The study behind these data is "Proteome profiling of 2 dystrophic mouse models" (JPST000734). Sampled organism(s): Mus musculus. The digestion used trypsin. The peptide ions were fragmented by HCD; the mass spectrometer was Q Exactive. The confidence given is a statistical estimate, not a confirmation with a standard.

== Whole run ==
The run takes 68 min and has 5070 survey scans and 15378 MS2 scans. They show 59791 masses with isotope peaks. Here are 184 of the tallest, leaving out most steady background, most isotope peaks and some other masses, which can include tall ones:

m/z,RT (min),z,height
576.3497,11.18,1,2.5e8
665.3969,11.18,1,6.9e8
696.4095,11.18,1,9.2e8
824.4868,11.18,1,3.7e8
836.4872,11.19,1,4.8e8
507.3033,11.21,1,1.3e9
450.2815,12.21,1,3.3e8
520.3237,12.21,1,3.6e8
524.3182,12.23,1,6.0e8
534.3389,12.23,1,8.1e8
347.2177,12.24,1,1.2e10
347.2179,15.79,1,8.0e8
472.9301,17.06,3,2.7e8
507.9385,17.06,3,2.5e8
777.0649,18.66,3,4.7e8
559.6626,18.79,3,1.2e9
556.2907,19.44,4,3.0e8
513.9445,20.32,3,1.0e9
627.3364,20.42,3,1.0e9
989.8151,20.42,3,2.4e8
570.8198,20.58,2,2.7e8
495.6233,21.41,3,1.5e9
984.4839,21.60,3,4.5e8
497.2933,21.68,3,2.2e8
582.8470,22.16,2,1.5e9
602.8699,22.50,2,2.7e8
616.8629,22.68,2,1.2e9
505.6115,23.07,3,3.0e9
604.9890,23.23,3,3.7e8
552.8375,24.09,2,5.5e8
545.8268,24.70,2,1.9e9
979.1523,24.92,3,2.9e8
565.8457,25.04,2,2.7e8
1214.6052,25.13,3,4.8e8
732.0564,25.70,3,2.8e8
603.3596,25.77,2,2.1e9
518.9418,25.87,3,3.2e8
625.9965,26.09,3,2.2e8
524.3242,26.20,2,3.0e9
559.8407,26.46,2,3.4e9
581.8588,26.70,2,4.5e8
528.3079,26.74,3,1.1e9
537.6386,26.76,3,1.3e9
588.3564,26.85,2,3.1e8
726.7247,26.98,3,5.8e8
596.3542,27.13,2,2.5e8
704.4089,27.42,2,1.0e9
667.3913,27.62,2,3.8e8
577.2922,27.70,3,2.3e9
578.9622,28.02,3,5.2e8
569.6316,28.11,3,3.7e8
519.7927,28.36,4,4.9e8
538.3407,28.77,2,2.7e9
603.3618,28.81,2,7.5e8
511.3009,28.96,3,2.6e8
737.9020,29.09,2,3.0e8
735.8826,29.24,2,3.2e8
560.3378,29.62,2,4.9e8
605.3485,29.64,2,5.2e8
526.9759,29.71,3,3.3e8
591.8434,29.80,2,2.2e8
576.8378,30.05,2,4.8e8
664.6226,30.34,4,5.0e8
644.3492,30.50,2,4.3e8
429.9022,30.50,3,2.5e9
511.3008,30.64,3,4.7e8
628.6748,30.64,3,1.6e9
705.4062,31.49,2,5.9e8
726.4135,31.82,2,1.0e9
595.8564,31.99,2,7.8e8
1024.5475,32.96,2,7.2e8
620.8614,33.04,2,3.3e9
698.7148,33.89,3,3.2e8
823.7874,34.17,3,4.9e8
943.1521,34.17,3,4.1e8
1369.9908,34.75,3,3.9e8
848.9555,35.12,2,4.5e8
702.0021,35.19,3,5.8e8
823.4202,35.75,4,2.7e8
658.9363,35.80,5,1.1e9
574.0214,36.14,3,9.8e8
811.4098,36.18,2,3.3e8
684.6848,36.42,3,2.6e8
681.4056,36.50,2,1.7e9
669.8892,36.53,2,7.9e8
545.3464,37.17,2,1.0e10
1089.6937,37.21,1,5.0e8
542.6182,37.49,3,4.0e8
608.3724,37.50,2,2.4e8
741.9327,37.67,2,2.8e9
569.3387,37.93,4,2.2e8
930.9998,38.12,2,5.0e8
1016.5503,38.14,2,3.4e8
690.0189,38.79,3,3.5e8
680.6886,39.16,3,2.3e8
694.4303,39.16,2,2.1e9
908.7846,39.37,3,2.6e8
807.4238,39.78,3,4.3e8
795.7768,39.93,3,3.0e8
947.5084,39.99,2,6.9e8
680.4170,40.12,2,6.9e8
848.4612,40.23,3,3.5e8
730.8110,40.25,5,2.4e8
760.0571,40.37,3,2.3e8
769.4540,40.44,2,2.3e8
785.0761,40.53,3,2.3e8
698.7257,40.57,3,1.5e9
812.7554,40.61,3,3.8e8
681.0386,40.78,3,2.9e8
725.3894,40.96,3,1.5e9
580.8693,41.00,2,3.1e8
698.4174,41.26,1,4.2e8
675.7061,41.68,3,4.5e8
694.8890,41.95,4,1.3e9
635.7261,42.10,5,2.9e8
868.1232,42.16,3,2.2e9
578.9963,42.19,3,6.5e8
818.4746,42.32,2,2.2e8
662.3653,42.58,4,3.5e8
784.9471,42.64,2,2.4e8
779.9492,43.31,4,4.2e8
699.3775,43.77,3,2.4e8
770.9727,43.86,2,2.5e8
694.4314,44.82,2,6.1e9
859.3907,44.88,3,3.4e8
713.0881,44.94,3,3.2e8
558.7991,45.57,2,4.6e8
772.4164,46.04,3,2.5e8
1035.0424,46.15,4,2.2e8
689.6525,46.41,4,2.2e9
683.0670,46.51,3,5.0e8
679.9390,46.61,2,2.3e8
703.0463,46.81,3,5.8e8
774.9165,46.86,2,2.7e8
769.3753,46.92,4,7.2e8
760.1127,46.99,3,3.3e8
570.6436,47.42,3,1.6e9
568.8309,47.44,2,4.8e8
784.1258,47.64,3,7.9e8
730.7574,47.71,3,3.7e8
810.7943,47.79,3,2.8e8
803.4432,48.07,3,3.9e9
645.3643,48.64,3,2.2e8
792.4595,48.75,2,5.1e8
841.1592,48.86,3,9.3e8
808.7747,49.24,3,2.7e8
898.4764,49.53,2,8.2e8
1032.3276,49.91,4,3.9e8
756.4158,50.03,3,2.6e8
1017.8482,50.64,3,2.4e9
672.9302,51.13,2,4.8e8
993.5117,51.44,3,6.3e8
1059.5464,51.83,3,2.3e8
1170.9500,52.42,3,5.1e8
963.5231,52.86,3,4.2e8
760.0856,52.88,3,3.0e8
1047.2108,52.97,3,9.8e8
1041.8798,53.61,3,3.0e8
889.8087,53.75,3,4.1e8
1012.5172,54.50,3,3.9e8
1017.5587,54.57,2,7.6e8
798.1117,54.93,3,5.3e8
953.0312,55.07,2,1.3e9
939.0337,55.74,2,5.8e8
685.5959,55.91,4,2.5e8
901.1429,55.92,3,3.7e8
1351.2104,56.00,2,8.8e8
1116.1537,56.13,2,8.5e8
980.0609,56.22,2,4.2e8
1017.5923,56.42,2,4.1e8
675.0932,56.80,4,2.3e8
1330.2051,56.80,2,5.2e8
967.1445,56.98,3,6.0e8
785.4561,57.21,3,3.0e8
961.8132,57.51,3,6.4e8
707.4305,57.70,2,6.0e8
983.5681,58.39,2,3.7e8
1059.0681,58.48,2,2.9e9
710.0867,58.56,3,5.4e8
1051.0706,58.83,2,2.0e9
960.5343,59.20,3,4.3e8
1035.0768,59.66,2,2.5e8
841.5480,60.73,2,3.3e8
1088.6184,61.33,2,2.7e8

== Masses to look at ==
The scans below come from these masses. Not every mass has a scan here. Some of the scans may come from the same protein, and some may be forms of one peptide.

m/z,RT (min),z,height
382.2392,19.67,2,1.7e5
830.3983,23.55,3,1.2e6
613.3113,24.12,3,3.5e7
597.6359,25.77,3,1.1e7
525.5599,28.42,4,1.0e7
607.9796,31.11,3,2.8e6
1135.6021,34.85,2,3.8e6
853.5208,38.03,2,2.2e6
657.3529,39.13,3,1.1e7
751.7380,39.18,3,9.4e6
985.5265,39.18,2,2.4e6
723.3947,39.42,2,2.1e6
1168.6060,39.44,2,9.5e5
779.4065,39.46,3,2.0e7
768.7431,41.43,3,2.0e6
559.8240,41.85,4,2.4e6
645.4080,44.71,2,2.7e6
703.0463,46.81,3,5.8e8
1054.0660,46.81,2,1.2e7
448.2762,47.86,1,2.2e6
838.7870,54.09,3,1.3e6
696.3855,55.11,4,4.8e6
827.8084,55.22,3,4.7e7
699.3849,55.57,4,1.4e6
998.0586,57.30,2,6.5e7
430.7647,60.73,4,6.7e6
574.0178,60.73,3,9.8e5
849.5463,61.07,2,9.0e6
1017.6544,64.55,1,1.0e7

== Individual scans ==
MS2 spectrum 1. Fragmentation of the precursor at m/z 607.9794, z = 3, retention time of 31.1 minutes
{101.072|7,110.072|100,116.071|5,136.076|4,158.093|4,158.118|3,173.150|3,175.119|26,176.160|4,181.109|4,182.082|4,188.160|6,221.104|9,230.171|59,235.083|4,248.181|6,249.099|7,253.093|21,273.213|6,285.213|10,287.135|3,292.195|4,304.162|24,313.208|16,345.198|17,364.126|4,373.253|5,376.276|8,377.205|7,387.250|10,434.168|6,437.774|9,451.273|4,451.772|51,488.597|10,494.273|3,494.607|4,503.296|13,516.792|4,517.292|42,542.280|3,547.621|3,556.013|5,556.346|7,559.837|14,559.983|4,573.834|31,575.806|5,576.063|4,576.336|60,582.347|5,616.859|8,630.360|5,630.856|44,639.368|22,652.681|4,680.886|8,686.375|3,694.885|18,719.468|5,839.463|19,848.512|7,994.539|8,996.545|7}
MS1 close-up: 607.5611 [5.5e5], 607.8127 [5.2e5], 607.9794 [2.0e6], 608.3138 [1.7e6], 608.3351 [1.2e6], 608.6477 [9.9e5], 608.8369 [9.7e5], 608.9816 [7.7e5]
Peptide: [TMT6plex]-GK[TMT6plex]EEMLNQHDY, high
Peak identities: 101.07 -> imm. Q, 110.07 -> imm. H, 136.08 -> imm. Y, 182.08 -> y1, 230.17 -> whole tag, 387.25 -> b3²⁺, 434.17 -> y3, 451.77 -> b4²⁺, 517.29 -> b5²⁺, 573.83 -> b6²⁺, 630.86 -> b7²⁺, 686.38 -> b8-NH3²⁺, 694.89 -> b8²⁺

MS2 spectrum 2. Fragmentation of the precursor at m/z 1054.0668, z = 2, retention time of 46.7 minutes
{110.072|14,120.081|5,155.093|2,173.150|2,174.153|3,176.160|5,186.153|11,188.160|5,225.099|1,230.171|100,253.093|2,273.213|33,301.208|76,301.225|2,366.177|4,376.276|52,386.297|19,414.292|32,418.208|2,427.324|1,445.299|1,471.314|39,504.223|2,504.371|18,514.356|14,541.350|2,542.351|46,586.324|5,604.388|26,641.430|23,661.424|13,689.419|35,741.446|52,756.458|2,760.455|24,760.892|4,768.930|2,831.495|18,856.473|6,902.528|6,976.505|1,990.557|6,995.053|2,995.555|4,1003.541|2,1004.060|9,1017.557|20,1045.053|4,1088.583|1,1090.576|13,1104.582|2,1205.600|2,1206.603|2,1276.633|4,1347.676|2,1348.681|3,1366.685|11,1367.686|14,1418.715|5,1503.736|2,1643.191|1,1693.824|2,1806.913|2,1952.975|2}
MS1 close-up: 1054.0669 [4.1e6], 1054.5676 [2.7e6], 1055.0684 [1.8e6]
Peptide: [TMT6plex]-AIGAFAAADSFDHK[Succinyl]K[TMT6plex], high
Peak identities: 110.07 -> imm. H, 120.08 -> imm. F, 225.10 -> DH-CO internal, 230.17 -> whole tag, 253.09 -> DH internal, 273.21 -> a1, 301.21 -> b1, 366.18 -> HK[Succinyl] internal, 376.28 -> y1, 386.30 -> a2, 414.29 -> b2, 471.31 -> b3, 514.36 -> a4, 542.35 -> b4, 604.39 -> y2, 661.42 -> a5, 689.42 -> b5, 741.45 -> y3, 760.46 -> b6, 831.50 -> b7, 856.47 -> y4, 902.53 -> b8, 1003.54 -> y5, 1017.56 -> b9, 1045.05 -> p-H2O²⁺, 1090.58 -> y6, 1104.58 -> b10, 1205.60 -> y7, 1206.60 -> y7 M+1, 1276.63 -> y8, 1347.68 -> y9, 1348.68 -> b12-H2O, 1366.69 -> b12, 1367.69 -> b12 M+1, 1418.72 -> y10, 1503.74 -> b13, 1806.91 -> y14

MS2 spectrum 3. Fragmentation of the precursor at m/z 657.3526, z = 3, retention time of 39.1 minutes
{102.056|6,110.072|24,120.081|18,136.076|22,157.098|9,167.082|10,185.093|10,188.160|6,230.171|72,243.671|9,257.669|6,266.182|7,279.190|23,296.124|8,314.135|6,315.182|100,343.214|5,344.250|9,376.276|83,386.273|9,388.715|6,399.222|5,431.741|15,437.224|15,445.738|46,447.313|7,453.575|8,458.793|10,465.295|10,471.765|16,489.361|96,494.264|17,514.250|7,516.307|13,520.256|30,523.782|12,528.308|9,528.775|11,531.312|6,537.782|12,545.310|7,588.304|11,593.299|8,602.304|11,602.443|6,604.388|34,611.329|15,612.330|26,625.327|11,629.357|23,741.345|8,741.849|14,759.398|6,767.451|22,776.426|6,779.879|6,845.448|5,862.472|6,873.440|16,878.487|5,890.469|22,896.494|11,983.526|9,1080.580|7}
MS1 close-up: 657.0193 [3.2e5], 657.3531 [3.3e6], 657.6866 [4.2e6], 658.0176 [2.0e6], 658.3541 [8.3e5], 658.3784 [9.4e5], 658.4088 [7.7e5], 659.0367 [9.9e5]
Peptide: [TMT6plex]-RQDFNPSEYDLK[TMT6plex], very high
Peak identities: 102.06 -> imm. E, 120.08 -> imm. F, 136.08 -> imm. Y, 157.10 -> PS-CO internal, 167.08 -> PS-H2O internal, 185.09 -> PS internal, 230.17 -> whole tag, 257.67 -> b2²⁺, 296.12 -> PSE-H2O internal, 314.14 -> PSE internal, 315.18 -> b3²⁺, 376.28 -> y1, 386.27 -> b1, 388.72 -> b4²⁺, 437.22 -> b5-NH3²⁺, 445.74 -> b5²⁺, 489.36 -> y2, 494.26 -> b6²⁺, 528.78 -> b7-H2O²⁺, 537.78 -> b7²⁺, 593.30 -> b8-H2O²⁺, 602.30 -> b8²⁺, 604.39 -> y3, 612.33 -> b3-NH3, 629.36 -> b3, 741.35 -> b10²⁺, 741.85 -> b10²⁺ M+1, 759.40 -> b4-NH3, 767.45 -> y4, 776.43 -> b4, 862.47 -> a5, 873.44 -> b5-NH3, 878.49 -> y5-H2O, 890.47 -> b5, 896.49 -> y5, 983.53 -> y6, 1080.58 -> y7

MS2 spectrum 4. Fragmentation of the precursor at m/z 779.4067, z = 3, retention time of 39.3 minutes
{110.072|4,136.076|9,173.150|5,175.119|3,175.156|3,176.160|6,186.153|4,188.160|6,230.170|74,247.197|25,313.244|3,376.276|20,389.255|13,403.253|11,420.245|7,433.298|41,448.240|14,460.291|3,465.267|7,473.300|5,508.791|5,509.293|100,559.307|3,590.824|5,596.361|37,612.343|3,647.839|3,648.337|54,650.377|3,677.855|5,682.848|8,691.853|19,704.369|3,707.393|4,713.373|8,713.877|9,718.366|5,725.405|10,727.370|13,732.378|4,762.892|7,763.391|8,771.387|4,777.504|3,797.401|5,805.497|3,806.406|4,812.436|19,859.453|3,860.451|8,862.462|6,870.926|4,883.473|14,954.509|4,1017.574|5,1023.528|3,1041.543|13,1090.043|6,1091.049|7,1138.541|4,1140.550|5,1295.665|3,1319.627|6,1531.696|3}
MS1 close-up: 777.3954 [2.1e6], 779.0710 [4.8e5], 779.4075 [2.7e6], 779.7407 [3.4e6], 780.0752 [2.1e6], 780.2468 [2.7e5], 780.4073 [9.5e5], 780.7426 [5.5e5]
Peptide: [TMT6plex]-W[Dioxidation]K[TMT6plex]PDYDSAASEYGK[TMT6plex], high
Peak identities: 136.08 -> imm. Y, 230.17 -> whole tag, 376.28 -> y1, 403.25 -> b2²⁺, 420.25 -> a1, 433.30 -> y2, 448.24 -> b1, 509.29 -> b4²⁺, 590.82 -> b5²⁺, 596.36 -> y3, 648.34 -> b6²⁺, 682.85 -> b7-H2O²⁺, 691.85 -> b7²⁺, 707.39 -> y4-H2O, 718.37 -> b8-H2O²⁺, 725.41 -> y4, 727.37 -> b8²⁺, 762.89 -> b9²⁺, 763.39 -> b9²⁺ M+1, 777.50 -> a2, 797.40 -> b10-H2O²⁺, 805.50 -> b2, 806.41 -> b10²⁺, 812.44 -> y5, 870.93 -> b11²⁺, 883.47 -> y6, 954.51 -> y7, 1017.57 -> b4, 1023.53 -> y8-H2O, 1041.54 -> y8, 1295.67 -> b6, 1319.63 -> y10

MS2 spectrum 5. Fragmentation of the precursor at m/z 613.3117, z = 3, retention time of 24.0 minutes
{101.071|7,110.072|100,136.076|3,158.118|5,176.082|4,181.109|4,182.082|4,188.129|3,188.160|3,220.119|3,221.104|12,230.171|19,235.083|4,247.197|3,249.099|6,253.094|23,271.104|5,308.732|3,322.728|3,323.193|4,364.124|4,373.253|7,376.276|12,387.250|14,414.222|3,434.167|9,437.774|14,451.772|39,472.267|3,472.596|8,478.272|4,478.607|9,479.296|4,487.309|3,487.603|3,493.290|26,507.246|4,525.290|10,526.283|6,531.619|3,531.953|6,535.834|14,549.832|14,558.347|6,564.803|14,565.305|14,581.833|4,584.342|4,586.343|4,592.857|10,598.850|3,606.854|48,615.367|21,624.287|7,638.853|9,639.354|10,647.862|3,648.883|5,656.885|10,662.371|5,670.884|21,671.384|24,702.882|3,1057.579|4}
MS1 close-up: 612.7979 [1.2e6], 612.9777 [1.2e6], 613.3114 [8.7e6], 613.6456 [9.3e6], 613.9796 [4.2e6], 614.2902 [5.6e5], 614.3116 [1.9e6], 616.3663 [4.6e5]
Relative to scan 1, this peptide measures about 16.00 Da heavier. Shared peaks include that scan's b3²⁺, b4²⁺, y1 and y3. Shifted by that mass, divided by the ion's charge: scan 1's b5²⁺ to 525.29, b6²⁺ to 581.83, b7²⁺ to 638.85, b8²⁺ to 702.88.
Peptide: [TMT6plex]-GK[TMT6plex]EEM[Oxidation]LNQHDY, very high
Peak identities: 101.07 -> imm. Q, 110.07 -> imm. H, 136.08 -> imm. Y, 182.08 -> y1, 230.17 -> whole tag, 322.73 -> b2²⁺, 387.25 -> b3²⁺, 434.17 -> y3, 451.77 -> b4²⁺, 525.29 -> b5²⁺, 581.83 -> b6²⁺, 638.85 -> b7²⁺, 639.35 -> b7²⁺ M+1, 702.88 -> b8²⁺

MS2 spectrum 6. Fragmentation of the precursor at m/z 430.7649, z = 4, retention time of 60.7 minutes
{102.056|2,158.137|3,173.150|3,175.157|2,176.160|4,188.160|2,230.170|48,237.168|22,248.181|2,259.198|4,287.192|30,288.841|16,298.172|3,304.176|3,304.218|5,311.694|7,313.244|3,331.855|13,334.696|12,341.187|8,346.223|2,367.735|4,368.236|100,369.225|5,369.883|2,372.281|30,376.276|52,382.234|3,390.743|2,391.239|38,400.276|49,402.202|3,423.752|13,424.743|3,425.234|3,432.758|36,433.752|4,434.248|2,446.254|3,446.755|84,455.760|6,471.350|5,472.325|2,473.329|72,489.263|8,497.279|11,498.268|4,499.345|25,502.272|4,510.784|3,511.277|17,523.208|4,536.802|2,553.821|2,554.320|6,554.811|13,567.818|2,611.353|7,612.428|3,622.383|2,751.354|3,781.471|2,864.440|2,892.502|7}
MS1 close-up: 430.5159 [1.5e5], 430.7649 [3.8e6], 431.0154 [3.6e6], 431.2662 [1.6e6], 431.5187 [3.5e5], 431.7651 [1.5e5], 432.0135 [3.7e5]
Peptide: [TMT6plex]-GIVLLEELLPK[TMT6plex] with a calcium ion in place of two protons (+37.947 Da); the site is not settled, high
Peak identities: 102.06 -> imm. E, 230.17 -> whole tag, 237.17 -> y2²⁺, 259.20 -> a1, 287.19 -> b1, 372.28 -> a2, 376.28 -> y1, 400.28 -> b2, 471.35 -> a3, 473.33 -> y2, 489.26 -> y6-H2O²⁺, 498.27 -> y6²⁺, 499.35 -> b3, 523.21 -> LLE[Cation:Ca]E internal, 554.81 -> y7²⁺, 611.35 -> y8²⁺, 612.43 -> b4, 892.50 -> b6

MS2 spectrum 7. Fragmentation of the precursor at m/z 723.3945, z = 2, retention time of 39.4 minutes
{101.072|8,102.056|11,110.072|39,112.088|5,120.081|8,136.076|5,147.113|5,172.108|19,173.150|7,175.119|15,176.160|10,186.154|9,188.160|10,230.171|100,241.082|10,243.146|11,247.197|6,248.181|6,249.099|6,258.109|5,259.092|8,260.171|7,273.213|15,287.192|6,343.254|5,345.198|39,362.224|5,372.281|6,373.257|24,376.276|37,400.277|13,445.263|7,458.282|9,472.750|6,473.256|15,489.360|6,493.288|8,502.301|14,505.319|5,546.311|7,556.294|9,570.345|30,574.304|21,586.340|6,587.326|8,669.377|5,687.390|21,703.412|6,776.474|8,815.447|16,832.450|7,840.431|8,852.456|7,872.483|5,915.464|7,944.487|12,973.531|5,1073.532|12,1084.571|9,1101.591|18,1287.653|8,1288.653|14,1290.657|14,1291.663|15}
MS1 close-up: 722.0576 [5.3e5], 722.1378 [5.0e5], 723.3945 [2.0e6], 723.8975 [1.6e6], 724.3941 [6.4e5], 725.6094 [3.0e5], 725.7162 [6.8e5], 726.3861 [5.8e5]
Peptide: [TMT6plex]-DQTLQEELAR[Methyl], moderate
Peak identities: 101.07 -> imm. Q, 102.06 -> imm. E, 172.11 -> y1-NH3, 230.17 -> whole tag, 243.15 -> y2-NH3, 260.17 -> y2, 345.20 -> b1, 373.26 -> y3, 445.26 -> a2, 473.26 -> b2, 502.30 -> y4, 546.31 -> a3, 556.29 -> b3-H2O, 574.30 -> b3, 669.38 -> b4-H2O, 687.39 -> b4, 815.45 -> b5, 872.48 -> y7, 944.49 -> b6, 973.53 -> y8, 1073.53 -> b7, 1084.57 -> y9-NH3, 1101.59 -> y9

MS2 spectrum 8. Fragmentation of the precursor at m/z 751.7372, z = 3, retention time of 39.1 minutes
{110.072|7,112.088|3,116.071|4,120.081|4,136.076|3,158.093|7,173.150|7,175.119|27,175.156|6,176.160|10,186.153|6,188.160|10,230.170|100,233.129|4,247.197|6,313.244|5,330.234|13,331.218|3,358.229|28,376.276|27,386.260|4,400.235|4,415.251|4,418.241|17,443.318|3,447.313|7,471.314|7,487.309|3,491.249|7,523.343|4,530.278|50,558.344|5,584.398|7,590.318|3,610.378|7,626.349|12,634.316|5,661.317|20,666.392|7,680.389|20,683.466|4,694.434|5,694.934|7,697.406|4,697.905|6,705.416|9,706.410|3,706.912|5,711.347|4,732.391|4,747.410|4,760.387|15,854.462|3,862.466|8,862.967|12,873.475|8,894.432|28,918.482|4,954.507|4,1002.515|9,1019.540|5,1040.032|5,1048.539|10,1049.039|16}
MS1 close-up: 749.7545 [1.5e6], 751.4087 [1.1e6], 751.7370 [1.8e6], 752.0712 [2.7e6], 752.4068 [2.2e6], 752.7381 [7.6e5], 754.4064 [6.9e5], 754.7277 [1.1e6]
Peptide: [TMT6plex]-QGDMVLEK[TMT6plex]PYSEATAR, very high
Peak identities: 112.09 -> imm. R-NH3, 136.08 -> imm. Y, 158.09 -> y1-NH3, 175.12 -> y1, 230.17 -> whole tag, 330.23 -> a1, 358.23 -> b1, 400.24 -> y4-H2O, 415.25 -> b2, 418.24 -> y4, 487.31 -> EK[TMT6plex] internal, 530.28 -> b3, 626.35 -> y9²⁺, 634.32 -> y6, 661.32 -> b4, 680.39 -> b8²⁺, 705.42 -> K[TMT6plex]PYS internal, 732.39 -> a5, 747.41 -> y11²⁺, 760.39 -> b5, 862.47 -> y13²⁺, 862.97 -> y13²⁺ M+1, 873.48 -> b6, 894.43 -> y8, 918.48 -> b12²⁺, 1002.52 -> b7

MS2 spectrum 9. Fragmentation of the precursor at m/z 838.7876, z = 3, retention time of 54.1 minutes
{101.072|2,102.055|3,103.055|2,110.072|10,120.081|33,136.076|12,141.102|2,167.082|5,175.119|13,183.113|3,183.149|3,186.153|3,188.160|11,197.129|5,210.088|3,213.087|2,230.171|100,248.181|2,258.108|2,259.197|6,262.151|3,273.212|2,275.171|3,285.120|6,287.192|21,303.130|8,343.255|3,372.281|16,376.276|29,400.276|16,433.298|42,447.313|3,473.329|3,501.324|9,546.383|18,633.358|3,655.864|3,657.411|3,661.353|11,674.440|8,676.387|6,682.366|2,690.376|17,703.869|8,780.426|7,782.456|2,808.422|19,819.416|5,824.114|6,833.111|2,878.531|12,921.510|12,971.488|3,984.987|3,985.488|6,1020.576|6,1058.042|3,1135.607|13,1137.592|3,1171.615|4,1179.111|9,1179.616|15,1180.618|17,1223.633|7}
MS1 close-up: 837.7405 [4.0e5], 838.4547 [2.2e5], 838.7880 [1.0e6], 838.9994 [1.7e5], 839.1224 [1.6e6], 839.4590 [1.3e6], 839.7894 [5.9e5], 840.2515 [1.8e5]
Peptide: [TMT6plex]-GITC[Carbamidomethyl]FLVDRDTEGFQIGK[TMT6plex], very high
Peak identities: 101.07 -> imm. Q, 102.06 -> imm. E, 120.08 -> imm. F, 230.17 -> whole tag, 259.20 -> a1, 287.19 -> b1, 372.28 -> a2, 376.28 -> y1, 400.28 -> b2, 433.30 -> y2, 473.33 -> a3, 501.32 -> b3, 546.38 -> y3, 633.36 -> a4, 657.41 -> y4-NH3, 661.35 -> b4, 674.44 -> y4, 690.38 -> y10²⁺, 703.87 -> b10²⁺, 780.43 -> a5, 808.42 -> b5, 833.11 -> p-NH3³⁺, 878.53 -> y6, 921.51 -> b6, 984.99 -> b15²⁺, 985.49 -> b15²⁺ M+1, 1020.58 -> b7, 1058.04 -> y16²⁺, 1135.61 -> b8

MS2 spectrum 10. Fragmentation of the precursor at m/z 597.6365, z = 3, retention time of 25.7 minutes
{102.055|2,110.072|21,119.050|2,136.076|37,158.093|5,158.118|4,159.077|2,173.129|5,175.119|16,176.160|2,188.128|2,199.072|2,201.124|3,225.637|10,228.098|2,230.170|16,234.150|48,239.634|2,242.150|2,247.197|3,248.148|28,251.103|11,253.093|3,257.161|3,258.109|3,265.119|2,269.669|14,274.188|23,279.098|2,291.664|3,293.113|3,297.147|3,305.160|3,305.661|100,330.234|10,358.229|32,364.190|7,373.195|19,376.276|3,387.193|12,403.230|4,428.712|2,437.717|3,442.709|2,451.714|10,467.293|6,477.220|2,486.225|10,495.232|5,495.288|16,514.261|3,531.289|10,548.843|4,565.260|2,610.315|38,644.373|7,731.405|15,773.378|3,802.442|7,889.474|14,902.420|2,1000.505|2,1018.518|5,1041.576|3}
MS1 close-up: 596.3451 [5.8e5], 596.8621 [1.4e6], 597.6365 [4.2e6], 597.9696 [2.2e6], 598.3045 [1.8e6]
Peptide: [TMT6plex]-QHDYESASLQEVR, very high
Peak identities: 102.06 -> imm. E, 110.07 -> imm. H, 136.08 -> imm. Y, 158.09 -> y1-NH3, 159.08 -> SA internal, 173.13 -> SL-CO internal, 175.12 -> y1, 201.12 -> SL internal, 230.17 -> whole tag, 239.63 -> b2-NH3²⁺, 242.15 -> LQ internal, 248.15 -> b2²⁺, 251.10 -> DY-CO internal, 253.09 -> HD internal, 257.16 -> y2-NH3, 258.11 -> QE internal, 265.12 -> YE-CO internal, 274.19 -> y2, 279.10 -> DY internal, 293.11 -> YE internal, 297.15 -> b3-NH3²⁺, 305.66 -> b3²⁺, 330.23 -> a1, 358.23 -> b1, 387.19 -> b4²⁺, 403.23 -> y3, 442.71 -> b5-H2O²⁺, 451.71 -> b5²⁺, 467.29 -> a2, 486.23 -> b6-H2O²⁺, 495.23 -> b6²⁺, 495.29 -> b2, 514.26 -> y4-NH3, 531.29 -> y4, 565.26 -> b8-H2O²⁺, 610.32 -> b3, 644.37 -> y5, 731.41 -> y6, 773.38 -> b4, 802.44 -> y7, 889.47 -> y8, 902.42 -> b5, 1000.51 -> y9-H2O, 1018.52 -> y9

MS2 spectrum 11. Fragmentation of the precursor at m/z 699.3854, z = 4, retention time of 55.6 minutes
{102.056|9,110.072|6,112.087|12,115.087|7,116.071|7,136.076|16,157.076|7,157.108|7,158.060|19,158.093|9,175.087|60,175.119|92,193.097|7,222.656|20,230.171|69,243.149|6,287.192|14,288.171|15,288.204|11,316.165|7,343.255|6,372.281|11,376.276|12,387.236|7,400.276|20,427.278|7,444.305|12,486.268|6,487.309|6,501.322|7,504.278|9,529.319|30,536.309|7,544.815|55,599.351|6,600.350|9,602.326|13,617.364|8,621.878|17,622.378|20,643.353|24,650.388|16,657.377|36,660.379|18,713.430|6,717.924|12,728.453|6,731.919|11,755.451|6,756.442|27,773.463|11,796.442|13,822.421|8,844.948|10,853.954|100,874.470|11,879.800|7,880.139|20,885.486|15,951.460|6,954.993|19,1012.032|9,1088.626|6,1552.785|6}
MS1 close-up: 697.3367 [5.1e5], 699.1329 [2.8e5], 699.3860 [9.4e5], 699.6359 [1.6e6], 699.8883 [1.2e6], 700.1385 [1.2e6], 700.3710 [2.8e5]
Peptide: [TMT6plex]-GLEQVEK[TMT6plex]GYEDW[Oxidation]LLSEIRR, high
Peak identities: 102.06 -> imm. E, 112.09 -> imm. R-NH3, 136.08 -> imm. Y, 157.11 -> y1-H2O, 158.09 -> y1-NH3, 175.12 -> y1, 222.66 -> y3²⁺, 230.17 -> whole tag, 287.19 -> b1, 288.17 -> W[Oxidation]L-CO internal, 316.17 -> W[Oxidation]L internal, 372.28 -> a2, 387.24 -> y6²⁺, 400.28 -> b2, 427.28 -> y3-NH3, 444.31 -> y3, 486.27 -> SEIR internal, 487.31 -> EK[TMT6plex] internal, 501.32 -> a3, 529.32 -> b3, 544.82 -> y8²⁺, 602.33 -> y9²⁺, 621.88 -> b7²⁺, 622.38 -> b7²⁺ M+1, 643.35 -> y5-NH3, 650.39 -> b8²⁺, 657.38 -> b4, 660.38 -> y5, 728.45 -> a5, 731.92 -> b9²⁺, 755.45 -> y6-H2O, 756.44 -> b5, 773.46 -> y6, 796.44 -> b10²⁺, 844.95 -> b11-H2O²⁺, 853.95 -> b11²⁺, 885.49 -> b6, 954.99 -> b12²⁺, 1088.63 -> y8, 1552.79 -> y12

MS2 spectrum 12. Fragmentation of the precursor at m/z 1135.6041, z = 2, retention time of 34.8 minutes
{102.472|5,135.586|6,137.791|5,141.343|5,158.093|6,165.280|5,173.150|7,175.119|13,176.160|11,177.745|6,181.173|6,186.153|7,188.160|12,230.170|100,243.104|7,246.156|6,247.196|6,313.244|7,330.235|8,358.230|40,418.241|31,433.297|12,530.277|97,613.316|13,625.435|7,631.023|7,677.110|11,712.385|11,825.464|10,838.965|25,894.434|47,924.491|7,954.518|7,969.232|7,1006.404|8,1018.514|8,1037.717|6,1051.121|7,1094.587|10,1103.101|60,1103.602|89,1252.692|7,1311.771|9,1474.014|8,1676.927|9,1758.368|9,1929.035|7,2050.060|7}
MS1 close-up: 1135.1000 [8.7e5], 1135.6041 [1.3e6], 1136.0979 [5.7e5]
Peptide: [TMT6plex]-QGDM[Oxidation]VLEK[TMT6plex]PYSEATAR selected as M+1, high
Peak identities: 158.09 -> y1-NH3, 175.12 -> y1, 230.17 -> whole tag, 246.16 -> y2, 330.24 -> a1, 358.23 -> b1, 418.24 -> y4, 530.28 -> b3, 613.32 -> b4-CH4SO, 712.39 -> b5-CH4SO, 825.46 -> b6-CH4SO, 894.43 -> y8, 1018.51 -> b7, 1103.10 -> p-CH4SO²⁺, 1103.60 -> p-CH4SO²⁺ M+1, 1311.77 -> b8-CH4SO

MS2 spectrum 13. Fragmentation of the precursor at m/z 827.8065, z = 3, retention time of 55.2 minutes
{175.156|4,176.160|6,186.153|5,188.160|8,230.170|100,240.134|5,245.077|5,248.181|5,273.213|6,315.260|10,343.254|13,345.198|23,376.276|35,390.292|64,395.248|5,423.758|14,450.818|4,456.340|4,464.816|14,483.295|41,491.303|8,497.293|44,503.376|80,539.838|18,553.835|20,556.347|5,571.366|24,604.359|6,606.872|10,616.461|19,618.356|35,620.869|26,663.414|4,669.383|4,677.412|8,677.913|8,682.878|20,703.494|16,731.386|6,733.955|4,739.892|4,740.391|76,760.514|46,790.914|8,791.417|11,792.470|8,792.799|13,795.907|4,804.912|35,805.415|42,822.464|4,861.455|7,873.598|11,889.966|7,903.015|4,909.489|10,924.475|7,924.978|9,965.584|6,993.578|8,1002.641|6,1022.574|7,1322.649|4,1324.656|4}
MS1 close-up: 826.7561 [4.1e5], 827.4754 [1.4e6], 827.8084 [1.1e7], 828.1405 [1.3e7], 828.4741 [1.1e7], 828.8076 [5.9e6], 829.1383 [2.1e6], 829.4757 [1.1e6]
Peptide: none found

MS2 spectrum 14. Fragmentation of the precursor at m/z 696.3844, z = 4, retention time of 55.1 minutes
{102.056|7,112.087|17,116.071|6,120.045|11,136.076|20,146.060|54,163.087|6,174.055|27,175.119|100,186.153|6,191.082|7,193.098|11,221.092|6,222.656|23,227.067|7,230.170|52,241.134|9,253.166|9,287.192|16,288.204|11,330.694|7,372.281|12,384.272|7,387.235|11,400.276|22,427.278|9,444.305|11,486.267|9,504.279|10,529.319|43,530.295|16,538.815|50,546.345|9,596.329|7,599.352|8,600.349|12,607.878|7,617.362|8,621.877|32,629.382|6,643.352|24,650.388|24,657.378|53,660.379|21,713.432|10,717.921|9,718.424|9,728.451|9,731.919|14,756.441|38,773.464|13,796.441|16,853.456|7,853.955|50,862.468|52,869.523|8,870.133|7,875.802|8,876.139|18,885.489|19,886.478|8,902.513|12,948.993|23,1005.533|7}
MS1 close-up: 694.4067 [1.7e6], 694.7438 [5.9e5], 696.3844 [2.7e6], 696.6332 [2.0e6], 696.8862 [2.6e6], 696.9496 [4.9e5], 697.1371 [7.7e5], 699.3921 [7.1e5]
Relative to scan 11, this peptide measures about 12.00 Da lighter. Shared peaks include that scan's b10²⁺, b11²⁺, y1, y3, y3²⁺, y5, y6 and y6²⁺. Moved by the same mass, divided by the ion's charge: that scan's b12²⁺ to 948.99, y8²⁺ to 538.82, y9²⁺ to 596.33.
Peptide: [TMT6plex]-GLEQVEK[TMT6plex]GYEDW[Trp->Kynurenin]LLSEIRR, high
Peak identities: 102.06 -> imm. E, 112.09 -> imm. R-NH3, 136.08 -> imm. Y, 175.12 -> y1, 193.10 -> GY-CO internal, 221.09 -> GY internal, 222.66 -> y3²⁺, 230.17 -> whole tag, 287.19 -> b1, 330.69 -> y5²⁺, 372.28 -> a2, 387.24 -> y6²⁺, 400.28 -> b2, 427.28 -> y3-NH3, 444.31 -> y3, 486.27 -> SEIR internal, 504.28 -> W[Trp->Kynurenin]LLS internal, 529.32 -> b3, 538.82 -> y8²⁺, 596.33 -> y9²⁺, 621.88 -> b7²⁺, 629.38 -> a4, 643.35 -> y5-NH3, 650.39 -> b8²⁺, 657.38 -> b4, 660.38 -> y5, 728.45 -> a5, 731.92 -> b9²⁺, 756.44 -> b5, 773.46 -> y6, 796.44 -> b10²⁺, 853.96 -> b11²⁺, 869.52 -> y7-NH3, 870.13 -> b18³⁺, 885.49 -> b6, 948.99 -> b12²⁺, 1005.53 -> b13²⁺

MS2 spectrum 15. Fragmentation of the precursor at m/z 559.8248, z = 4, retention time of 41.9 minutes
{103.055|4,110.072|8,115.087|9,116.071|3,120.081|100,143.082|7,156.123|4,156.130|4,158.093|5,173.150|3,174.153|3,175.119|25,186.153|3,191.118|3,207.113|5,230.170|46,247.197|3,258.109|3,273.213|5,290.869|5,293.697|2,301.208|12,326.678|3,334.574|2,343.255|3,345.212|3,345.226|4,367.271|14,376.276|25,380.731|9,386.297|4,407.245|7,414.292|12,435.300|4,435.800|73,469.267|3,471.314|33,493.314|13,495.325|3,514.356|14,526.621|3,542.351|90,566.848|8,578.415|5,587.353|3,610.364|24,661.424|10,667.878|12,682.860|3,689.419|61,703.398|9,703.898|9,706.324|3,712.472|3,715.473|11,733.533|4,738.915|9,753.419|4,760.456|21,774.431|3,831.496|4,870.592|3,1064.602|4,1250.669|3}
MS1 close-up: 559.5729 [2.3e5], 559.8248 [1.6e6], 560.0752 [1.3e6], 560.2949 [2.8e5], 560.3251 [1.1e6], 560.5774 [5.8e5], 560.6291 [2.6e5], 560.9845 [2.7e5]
Compared with scan 2, this peptide measures about 129.15 Da heavier. The peaks in common include scan 2's b1, b2, b3, b4, b5, b6, b7 and y1. Shifted by that mass: that scan's y2 to 733.53, y3 to 870.59.
Peptide: [TMT6plex]-AIGAFAAADSFDHK[TMT6plex]K[TMT6plex], very high
Peak identities: 110.07 -> imm. H, 115.09 -> AA-CO internal, 120.08 -> imm. F, 143.08 -> AA internal, 230.17 -> whole tag, 258.11 -> AAD internal, 273.21 -> a1, 290.87 -> y3³⁺, 301.21 -> b1, 367.27 -> y2²⁺, 376.28 -> y1, 386.30 -> a2, 407.25 -> y6³⁺, 414.29 -> b2, 435.80 -> y3²⁺, 469.27 -> y8³⁺, 471.31 -> b3, 493.31 -> y4²⁺, 495.33 -> HK[TMT6plex] internal, 514.36 -> a4, 542.35 -> b4, 566.85 -> y5²⁺, 610.36 -> y6²⁺, 661.42 -> a5, 667.88 -> y7²⁺, 689.42 -> b5, 703.40 -> y8²⁺, 703.90 -> y8²⁺ M+1, 733.53 -> y2, 738.92 -> y9²⁺, 760.46 -> b6, 774.43 -> y10²⁺, 831.50 -> b7, 870.59 -> y3

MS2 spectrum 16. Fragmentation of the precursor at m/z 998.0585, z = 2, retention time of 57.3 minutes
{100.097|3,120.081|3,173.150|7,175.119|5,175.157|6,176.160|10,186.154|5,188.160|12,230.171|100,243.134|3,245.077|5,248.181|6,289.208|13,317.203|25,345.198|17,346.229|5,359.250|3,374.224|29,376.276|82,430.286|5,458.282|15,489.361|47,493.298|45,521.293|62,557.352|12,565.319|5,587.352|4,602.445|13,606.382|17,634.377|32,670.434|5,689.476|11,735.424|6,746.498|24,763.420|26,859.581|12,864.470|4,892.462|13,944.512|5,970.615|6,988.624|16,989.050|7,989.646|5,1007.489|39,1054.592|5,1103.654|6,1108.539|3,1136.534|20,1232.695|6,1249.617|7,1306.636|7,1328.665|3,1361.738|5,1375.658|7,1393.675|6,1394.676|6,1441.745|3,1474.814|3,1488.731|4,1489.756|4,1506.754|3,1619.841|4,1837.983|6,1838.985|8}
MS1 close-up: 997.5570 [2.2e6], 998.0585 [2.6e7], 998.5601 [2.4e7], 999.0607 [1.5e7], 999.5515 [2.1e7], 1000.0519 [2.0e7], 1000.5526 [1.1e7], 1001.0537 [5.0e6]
Peptide: [TMT6plex]-SGFIEEDELGSILK[TMT6plex], very high
Peak identities: 120.08 -> imm. F, 230.17 -> whole tag, 243.13 -> IE internal, 245.08 -> ED internal, 289.21 -> a1, 317.20 -> b1, 346.23 -> a2, 359.25 -> y1-NH3, 374.22 -> b2, 376.28 -> y1, 489.36 -> y2, 493.30 -> a3, 521.29 -> b3, 602.45 -> y3, 606.38 -> a4, 634.38 -> b4, 689.48 -> y4, 735.42 -> a5, 746.50 -> y5, 763.42 -> b5, 859.58 -> y6, 864.47 -> a6, 892.46 -> b6, 970.62 -> y7-H2O, 988.62 -> y7, 989.05 -> p-H2O²⁺, 1007.49 -> b7, 1103.65 -> y8, 1108.54 -> a8, 1136.53 -> b8, 1232.70 -> y9, 1249.62 -> b9, 1306.64 -> b10, 1361.74 -> y10, 1375.66 -> b11-H2O, 1393.68 -> b11, 1394.68 -> b11 M+1, 1474.81 -> y11, 1488.73 -> b12-H2O, 1506.75 -> b12, 1619.84 -> b13

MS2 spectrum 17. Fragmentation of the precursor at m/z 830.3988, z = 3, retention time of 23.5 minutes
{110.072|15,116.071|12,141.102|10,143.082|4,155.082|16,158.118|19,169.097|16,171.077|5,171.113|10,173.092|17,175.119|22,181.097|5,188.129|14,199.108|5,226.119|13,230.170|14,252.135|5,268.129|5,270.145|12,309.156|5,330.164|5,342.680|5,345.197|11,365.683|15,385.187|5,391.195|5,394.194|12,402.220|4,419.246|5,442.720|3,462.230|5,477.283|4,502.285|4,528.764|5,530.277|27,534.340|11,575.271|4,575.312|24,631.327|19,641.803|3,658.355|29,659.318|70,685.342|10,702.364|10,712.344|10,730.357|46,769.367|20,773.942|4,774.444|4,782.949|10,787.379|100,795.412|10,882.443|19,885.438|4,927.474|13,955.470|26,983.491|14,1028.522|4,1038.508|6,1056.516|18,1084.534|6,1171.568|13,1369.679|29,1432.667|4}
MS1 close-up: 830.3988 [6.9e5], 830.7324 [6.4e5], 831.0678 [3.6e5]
Peptide: [TMT6plex]-N[Deamidated]GQEAGPATPTSTTSHM[Oxidation]LASER, high; else [TMT6plex]-N[Deamidated]GQEAGPATP[Oxidation]TSTTSHMLASER, very low
Peak identities under the best match: 110.07 -> imm. H, 141.10 -> PA-CO internal, 155.08 -> GP internal, 169.10 -> PA internal, 171.11 -> TP-CO internal, 173.09 -> AT internal, 175.12 -> y1, 181.10 -> TP-H2O internal, 199.11 -> TP internal, 226.12 -> AGP internal, 230.17 -> whole tag, 252.14 -> PAT-H2O internal, 270.15 -> PAT internal, 345.20 -> b1, 385.19 -> b2-NH3, 391.20 -> y3, 402.22 -> b2, 462.23 -> y4, 502.29 -> a3, 530.28 -> b3, 575.27 -> PTSTTS internal, 575.31 -> y5, 631.33 -> a4, 658.36 -> y6-CH4SO, 659.32 -> b4, 702.36 -> a5, 712.34 -> b5-H2O, 730.36 -> b5, 769.37 -> b6-H2O, 787.38 -> b6, 795.41 -> y7-CH4SO, 882.44 -> y8-CH4SO, 927.47 -> a8, 955.47 -> b8, 983.49 -> y9-CH4SO, 1028.52 -> a9, 1038.51 -> b9-H2O, 1056.52 -> b9, 1084.53 -> y10-CH4SO, 1171.57 -> y11-CH4SO, 1369.68 -> y13-CH4SO

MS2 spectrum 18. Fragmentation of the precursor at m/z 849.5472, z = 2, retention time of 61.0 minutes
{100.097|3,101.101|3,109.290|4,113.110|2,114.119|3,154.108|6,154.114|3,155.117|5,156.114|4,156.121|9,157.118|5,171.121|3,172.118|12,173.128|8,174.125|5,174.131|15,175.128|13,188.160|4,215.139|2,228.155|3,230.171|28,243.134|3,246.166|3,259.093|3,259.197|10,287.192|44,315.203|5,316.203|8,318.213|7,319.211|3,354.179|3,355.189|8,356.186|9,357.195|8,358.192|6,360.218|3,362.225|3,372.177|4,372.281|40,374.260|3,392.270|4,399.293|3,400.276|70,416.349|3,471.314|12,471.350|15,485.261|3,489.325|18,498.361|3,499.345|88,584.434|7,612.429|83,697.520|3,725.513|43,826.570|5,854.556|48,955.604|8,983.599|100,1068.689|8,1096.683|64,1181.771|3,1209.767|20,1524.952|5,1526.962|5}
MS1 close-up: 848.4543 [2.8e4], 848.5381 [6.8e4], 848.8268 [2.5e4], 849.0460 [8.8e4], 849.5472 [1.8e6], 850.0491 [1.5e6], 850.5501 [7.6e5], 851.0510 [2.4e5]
Relative to scan 6, this peptide measures about 21.95 Da lighter. The peaks in common include that scan's b1, b2, b3 and b4.
Peptide: [TMT6plex]-GIVLLEELLP[Oxidation]K[TMT6plex], high
Peak identities: 215.14 -> LE-CO internal, 230.17 -> whole tag, 243.13 -> LE internal, 259.09 -> EE internal, 259.20 -> a1, 287.19 -> b1, 372.18 -> LEE internal, 372.28 -> a2, 400.28 -> b2, 471.31 -> y2-H2O, 471.35 -> a3, 485.26 -> LLEE internal, 489.33 -> y2, 499.35 -> b3, 584.43 -> a4, 612.43 -> b4, 697.52 -> a5, 725.51 -> b5, 854.56 -> b6, 955.60 -> a7, 983.60 -> b7, 1068.69 -> a8, 1096.68 -> b8, 1181.77 -> a9, 1209.77 -> b9

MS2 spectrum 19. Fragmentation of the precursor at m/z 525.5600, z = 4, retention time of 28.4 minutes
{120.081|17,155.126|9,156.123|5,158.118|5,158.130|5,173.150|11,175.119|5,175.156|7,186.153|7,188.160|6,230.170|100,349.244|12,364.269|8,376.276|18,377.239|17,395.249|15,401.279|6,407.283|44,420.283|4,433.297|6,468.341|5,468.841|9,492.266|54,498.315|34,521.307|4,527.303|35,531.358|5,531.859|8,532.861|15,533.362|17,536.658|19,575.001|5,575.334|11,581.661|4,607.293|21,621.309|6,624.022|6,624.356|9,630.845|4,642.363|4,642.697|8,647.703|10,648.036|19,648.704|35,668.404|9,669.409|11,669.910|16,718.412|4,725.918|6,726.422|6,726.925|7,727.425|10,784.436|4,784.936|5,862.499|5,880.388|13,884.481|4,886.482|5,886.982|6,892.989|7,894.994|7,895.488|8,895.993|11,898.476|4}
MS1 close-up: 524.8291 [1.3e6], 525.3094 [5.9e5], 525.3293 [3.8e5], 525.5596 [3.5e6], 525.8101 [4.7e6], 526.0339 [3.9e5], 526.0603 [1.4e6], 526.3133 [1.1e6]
Peptide: [TMT6plex]-FN[Deamidated]DGTDEK[TMT6plex]K[TMT6plex]K[TMT6plex], very high
Peak identities: 120.08 -> imm. F, 230.17 -> whole tag, 349.24 -> a1, 364.27 -> y3³⁺, 376.28 -> y1, 377.24 -> b1, 407.28 -> y4³⁺, 492.27 -> b2, 498.32 -> y7³⁺, 521.31 -> p-NH3⁴⁺, 536.66 -> y8³⁺, 575.00 -> y9³⁺, 607.29 -> b3, 880.39 -> b6

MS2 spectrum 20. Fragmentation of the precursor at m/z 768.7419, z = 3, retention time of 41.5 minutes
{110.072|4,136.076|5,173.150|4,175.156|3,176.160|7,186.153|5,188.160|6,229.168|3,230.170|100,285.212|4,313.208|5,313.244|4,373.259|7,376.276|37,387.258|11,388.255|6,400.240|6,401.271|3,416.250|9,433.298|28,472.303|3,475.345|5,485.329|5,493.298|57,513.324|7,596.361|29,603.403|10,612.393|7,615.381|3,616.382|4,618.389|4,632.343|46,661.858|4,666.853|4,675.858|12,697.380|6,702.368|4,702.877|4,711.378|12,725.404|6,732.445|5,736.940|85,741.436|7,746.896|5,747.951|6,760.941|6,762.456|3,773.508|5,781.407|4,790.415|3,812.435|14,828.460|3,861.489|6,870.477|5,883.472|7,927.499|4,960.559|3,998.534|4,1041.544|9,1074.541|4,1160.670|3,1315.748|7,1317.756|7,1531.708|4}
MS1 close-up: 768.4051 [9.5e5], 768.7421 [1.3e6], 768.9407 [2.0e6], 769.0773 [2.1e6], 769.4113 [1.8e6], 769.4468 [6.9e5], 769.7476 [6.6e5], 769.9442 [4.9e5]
Relative to scan 4, the neutral mass is about 31.99 Da lighter. Recurring here: scan 4's y1, y2, y3, y4, y5, y6 and y8. Moved by the same mass, divided by the ion's charge: that scan's b1 to 416.25, b2 to 773.51, b2²⁺ to 387.26, b4²⁺ to 493.30, b6²⁺ to 632.34.
Peptide: [TMT6plex]-WK[TMT6plex]PDYDSAASEYGK[TMT6plex], very high
Peak identities: 136.08 -> imm. Y, 230.17 -> whole tag, 376.28 -> y1, 387.26 -> b2²⁺, 388.26 -> a1, 416.25 -> b1, 433.30 -> y2, 493.30 -> b4²⁺, 596.36 -> y3, 632.34 -> b6²⁺, 666.85 -> b7-H2O²⁺, 675.86 -> b7²⁺, 702.37 -> b8-H2O²⁺, 711.38 -> b8²⁺, 725.40 -> y4, 746.90 -> b9²⁺, 773.51 -> b2, 781.41 -> b10-H2O²⁺, 790.42 -> b10²⁺, 812.44 -> y5, 883.47 -> y6, 1041.54 -> y8, 1531.71 -> y12

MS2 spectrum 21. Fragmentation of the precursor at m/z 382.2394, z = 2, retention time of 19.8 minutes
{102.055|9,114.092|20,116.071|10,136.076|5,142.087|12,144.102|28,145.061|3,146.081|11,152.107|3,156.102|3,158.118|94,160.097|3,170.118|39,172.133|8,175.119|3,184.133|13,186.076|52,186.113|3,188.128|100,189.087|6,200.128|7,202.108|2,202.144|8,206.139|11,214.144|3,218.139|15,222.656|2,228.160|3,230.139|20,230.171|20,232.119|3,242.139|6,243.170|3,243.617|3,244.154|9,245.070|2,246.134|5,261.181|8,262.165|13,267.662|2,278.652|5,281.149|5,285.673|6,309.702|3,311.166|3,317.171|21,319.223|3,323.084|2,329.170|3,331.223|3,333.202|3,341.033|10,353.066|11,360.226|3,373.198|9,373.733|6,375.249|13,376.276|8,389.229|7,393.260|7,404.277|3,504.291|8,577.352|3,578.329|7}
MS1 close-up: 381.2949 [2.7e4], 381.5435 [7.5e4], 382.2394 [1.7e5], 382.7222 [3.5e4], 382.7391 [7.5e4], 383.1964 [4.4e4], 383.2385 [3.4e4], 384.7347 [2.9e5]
Peptide: unknown

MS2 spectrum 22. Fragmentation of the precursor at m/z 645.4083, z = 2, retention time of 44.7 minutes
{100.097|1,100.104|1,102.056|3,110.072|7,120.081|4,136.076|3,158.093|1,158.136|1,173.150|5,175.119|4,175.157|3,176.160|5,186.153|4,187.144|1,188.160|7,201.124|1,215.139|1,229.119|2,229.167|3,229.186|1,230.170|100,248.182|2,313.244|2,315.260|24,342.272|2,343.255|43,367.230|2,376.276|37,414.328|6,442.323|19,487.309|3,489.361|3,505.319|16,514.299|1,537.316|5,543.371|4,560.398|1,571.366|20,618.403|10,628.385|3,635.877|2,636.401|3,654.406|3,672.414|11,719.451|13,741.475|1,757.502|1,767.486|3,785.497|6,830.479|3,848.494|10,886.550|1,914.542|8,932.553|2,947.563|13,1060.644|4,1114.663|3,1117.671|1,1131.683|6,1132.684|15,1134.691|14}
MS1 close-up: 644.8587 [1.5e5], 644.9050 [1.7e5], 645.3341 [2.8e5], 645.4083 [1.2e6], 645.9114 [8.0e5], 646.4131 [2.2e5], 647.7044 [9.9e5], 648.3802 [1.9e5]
Peptide: [TMT6plex]-LVETLEK[TMT6plex], very high
Peak identities: 102.06 -> imm. E, 187.14 -> TL-CO internal, 201.12 -> VE-CO internal, 215.14 -> TL internal, 229.12 -> VE internal, 230.17 -> whole tag, 315.26 -> a1, 343.26 -> b1, 376.28 -> y1, 414.33 -> a2, 442.32 -> b2, 487.31 -> y2-H2O, 505.32 -> y2, 543.37 -> a3, 571.37 -> b3, 618.40 -> y3, 636.40 -> p-H2O²⁺, 654.41 -> b4-H2O, 672.41 -> b4, 719.45 -> y4, 757.50 -> a5, 767.49 -> b5-H2O, 785.50 -> b5, 830.48 -> y5-H2O, 848.49 -> y5, 886.55 -> a6, 914.54 -> b6, 947.56 -> y6

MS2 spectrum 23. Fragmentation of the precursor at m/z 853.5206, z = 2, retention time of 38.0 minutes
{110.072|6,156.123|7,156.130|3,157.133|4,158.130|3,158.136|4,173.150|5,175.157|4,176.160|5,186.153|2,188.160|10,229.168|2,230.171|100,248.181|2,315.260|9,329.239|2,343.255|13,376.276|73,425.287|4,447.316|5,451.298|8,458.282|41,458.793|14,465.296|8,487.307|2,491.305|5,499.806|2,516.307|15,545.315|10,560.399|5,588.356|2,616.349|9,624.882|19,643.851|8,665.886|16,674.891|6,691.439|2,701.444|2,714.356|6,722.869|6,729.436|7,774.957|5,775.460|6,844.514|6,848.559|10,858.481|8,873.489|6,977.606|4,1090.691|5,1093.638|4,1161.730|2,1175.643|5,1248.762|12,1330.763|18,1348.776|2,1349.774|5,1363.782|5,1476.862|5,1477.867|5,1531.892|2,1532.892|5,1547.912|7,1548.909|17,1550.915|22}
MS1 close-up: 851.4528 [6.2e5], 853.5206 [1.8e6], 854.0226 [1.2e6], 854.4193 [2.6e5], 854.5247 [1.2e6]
Peptide: [TMT6plex]-LDSALEK[TMT6plex]DK[TMT6plex], very high
Peak identities: 230.17 -> whole tag, 315.26 -> a1, 343.26 -> b1, 376.28 -> y1, 458.28 -> b2, 487.31 -> EK[TMT6plex] internal, 491.31 -> y2, 545.32 -> b3, 588.36 -> a4, 616.35 -> b4, 624.88 -> y7²⁺, 665.89 -> b8²⁺, 701.44 -> a5, 729.44 -> b5, 844.51 -> p-H2O²⁺, 848.56 -> y3, 858.48 -> b6, 977.61 -> y4, 1090.69 -> y5, 1161.73 -> y6, 1248.76 -> y7, 1330.76 -> b8, 1363.78 -> y8

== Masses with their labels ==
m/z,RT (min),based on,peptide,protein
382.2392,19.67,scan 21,unlabelled,-
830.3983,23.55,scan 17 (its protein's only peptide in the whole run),[TMT6plex]-N[Deamidated]GQEAGPATPTSTTSHM[Oxidation]LASER (site uncertain),Ifi204 (or a close relative) (rests on one peptide)
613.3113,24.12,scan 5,[TMT6plex]-GK[TMT6plex]EEM[Oxidation]LNQHDY,Actn3
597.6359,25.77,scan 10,[TMT6plex]-QHDYESASLQEVR,Actn3
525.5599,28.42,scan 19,[TMT6plex]-FN[Deamidated]DGTDEK[TMT6plex]K[TMT6plex]K[TMT6plex],Atp5f1a
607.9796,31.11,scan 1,[TMT6plex]-GK[TMT6plex]EEMLNQHDY,Actn3
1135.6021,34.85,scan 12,[TMT6plex]-QGDM[Oxidation]VLEK[TMT6plex]PYSEATAR selected as M+1,Afg3l2
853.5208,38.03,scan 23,[TMT6plex]-LDSALEK[TMT6plex]DK[TMT6plex],Afg3l2
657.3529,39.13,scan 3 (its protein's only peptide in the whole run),[TMT6plex]-RQDFNPSEYDLK[TMT6plex],Aspscr1 (rests on one peptide)
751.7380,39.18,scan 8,[TMT6plex]-QGDMVLEK[TMT6plex]PYSEATAR,Afg3l2
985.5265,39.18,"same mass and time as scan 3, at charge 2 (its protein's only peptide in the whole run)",[TMT6plex]-RQDFNPSEYDLK[TMT6plex],Aspscr1 (rests on one peptide)
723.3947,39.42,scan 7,[TMT6plex]-DQTLQEELAR[Methyl] (uncertain),"Actn3, if the peptide is right"
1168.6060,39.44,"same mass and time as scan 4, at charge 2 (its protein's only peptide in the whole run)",[TMT6plex]-W[Dioxidation]K[TMT6plex]PDYDSAASEYGK[TMT6plex],Napg (rests on one peptide)
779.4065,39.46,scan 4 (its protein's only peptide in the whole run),[TMT6plex]-W[Dioxidation]K[TMT6plex]PDYDSAASEYGK[TMT6plex],Napg (rests on one peptide)
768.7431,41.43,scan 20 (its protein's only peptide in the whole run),[TMT6plex]-WK[TMT6plex]PDYDSAASEYGK[TMT6plex],Napg (rests on one peptide)
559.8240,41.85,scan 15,[TMT6plex]-AIGAFAAADSFDHK[TMT6plex]K[TMT6plex],Pvalb
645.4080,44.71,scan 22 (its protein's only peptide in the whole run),[TMT6plex]-LVETLEK[TMT6plex],Map3k5 (rests on one peptide)
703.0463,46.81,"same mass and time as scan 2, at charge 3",[TMT6plex]-AIGAFAAADSFDHK[Succinyl]K[TMT6plex],Pvalb
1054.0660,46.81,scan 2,[TMT6plex]-AIGAFAAADSFDHK[Succinyl]K[TMT6plex],Pvalb
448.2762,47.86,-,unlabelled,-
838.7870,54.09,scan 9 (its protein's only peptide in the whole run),[TMT6plex]-GITC[Carbamidomethyl]FLVDRDTEGFQIGK[TMT6plex],Acadsb (rests on one peptide)
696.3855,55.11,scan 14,[TMT6plex]-GLEQVEK[TMT6plex]GYEDW[Trp->Kynurenin]LLSEIRR,Actn3
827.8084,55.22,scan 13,unlabelled,-
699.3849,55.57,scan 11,[TMT6plex]-GLEQVEK[TMT6plex]GYEDW[Oxidation]LLSEIRR,Actn3
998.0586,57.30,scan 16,[TMT6plex]-SGFIEEDELGSILK[TMT6plex],Pvalb
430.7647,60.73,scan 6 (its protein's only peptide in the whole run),"[TMT6plex]-GIVLLEELLPK[TMT6plex] and a calcium ion in place of two protons (+37.947 Da), position not fixed by the fragments",Fis1 (rests on one peptide)
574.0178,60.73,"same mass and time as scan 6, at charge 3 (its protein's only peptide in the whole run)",[TMT6plex]-GIVLLEELLPK[TMT6plex] with a calcium ion in place of two protons (+37.947 Da) (unlocalised),Fis1 (rests on one peptide)
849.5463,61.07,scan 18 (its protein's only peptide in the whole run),[TMT6plex]-GIVLLEELLP[Oxidation]K[TMT6plex],Fis1 (rests on one peptide)
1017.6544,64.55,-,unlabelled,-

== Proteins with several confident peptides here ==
- Scans 1, 5, 10, 11 and 14: 3 peptides of Alpha-actinin-3 (Actn3, O88990). These scans cover residues 383-401 and 425-444 of its 900 residues. Scan 7 may belong here too.
- Scans 2, 15 and 16: 2 peptides of Parvalbumin alpha (Pvalb, P32848). These scans cover residues 15-29 and 56-69 of its 110 residues.
- Scans 8, 12 and 23: 2 peptides of Mitochondrial inner membrane m-AAA protease component AFG3L2 (Afg3l2, Q8JZQ2). These scans cover residues 495-503 and 679-694 of its 802 residues.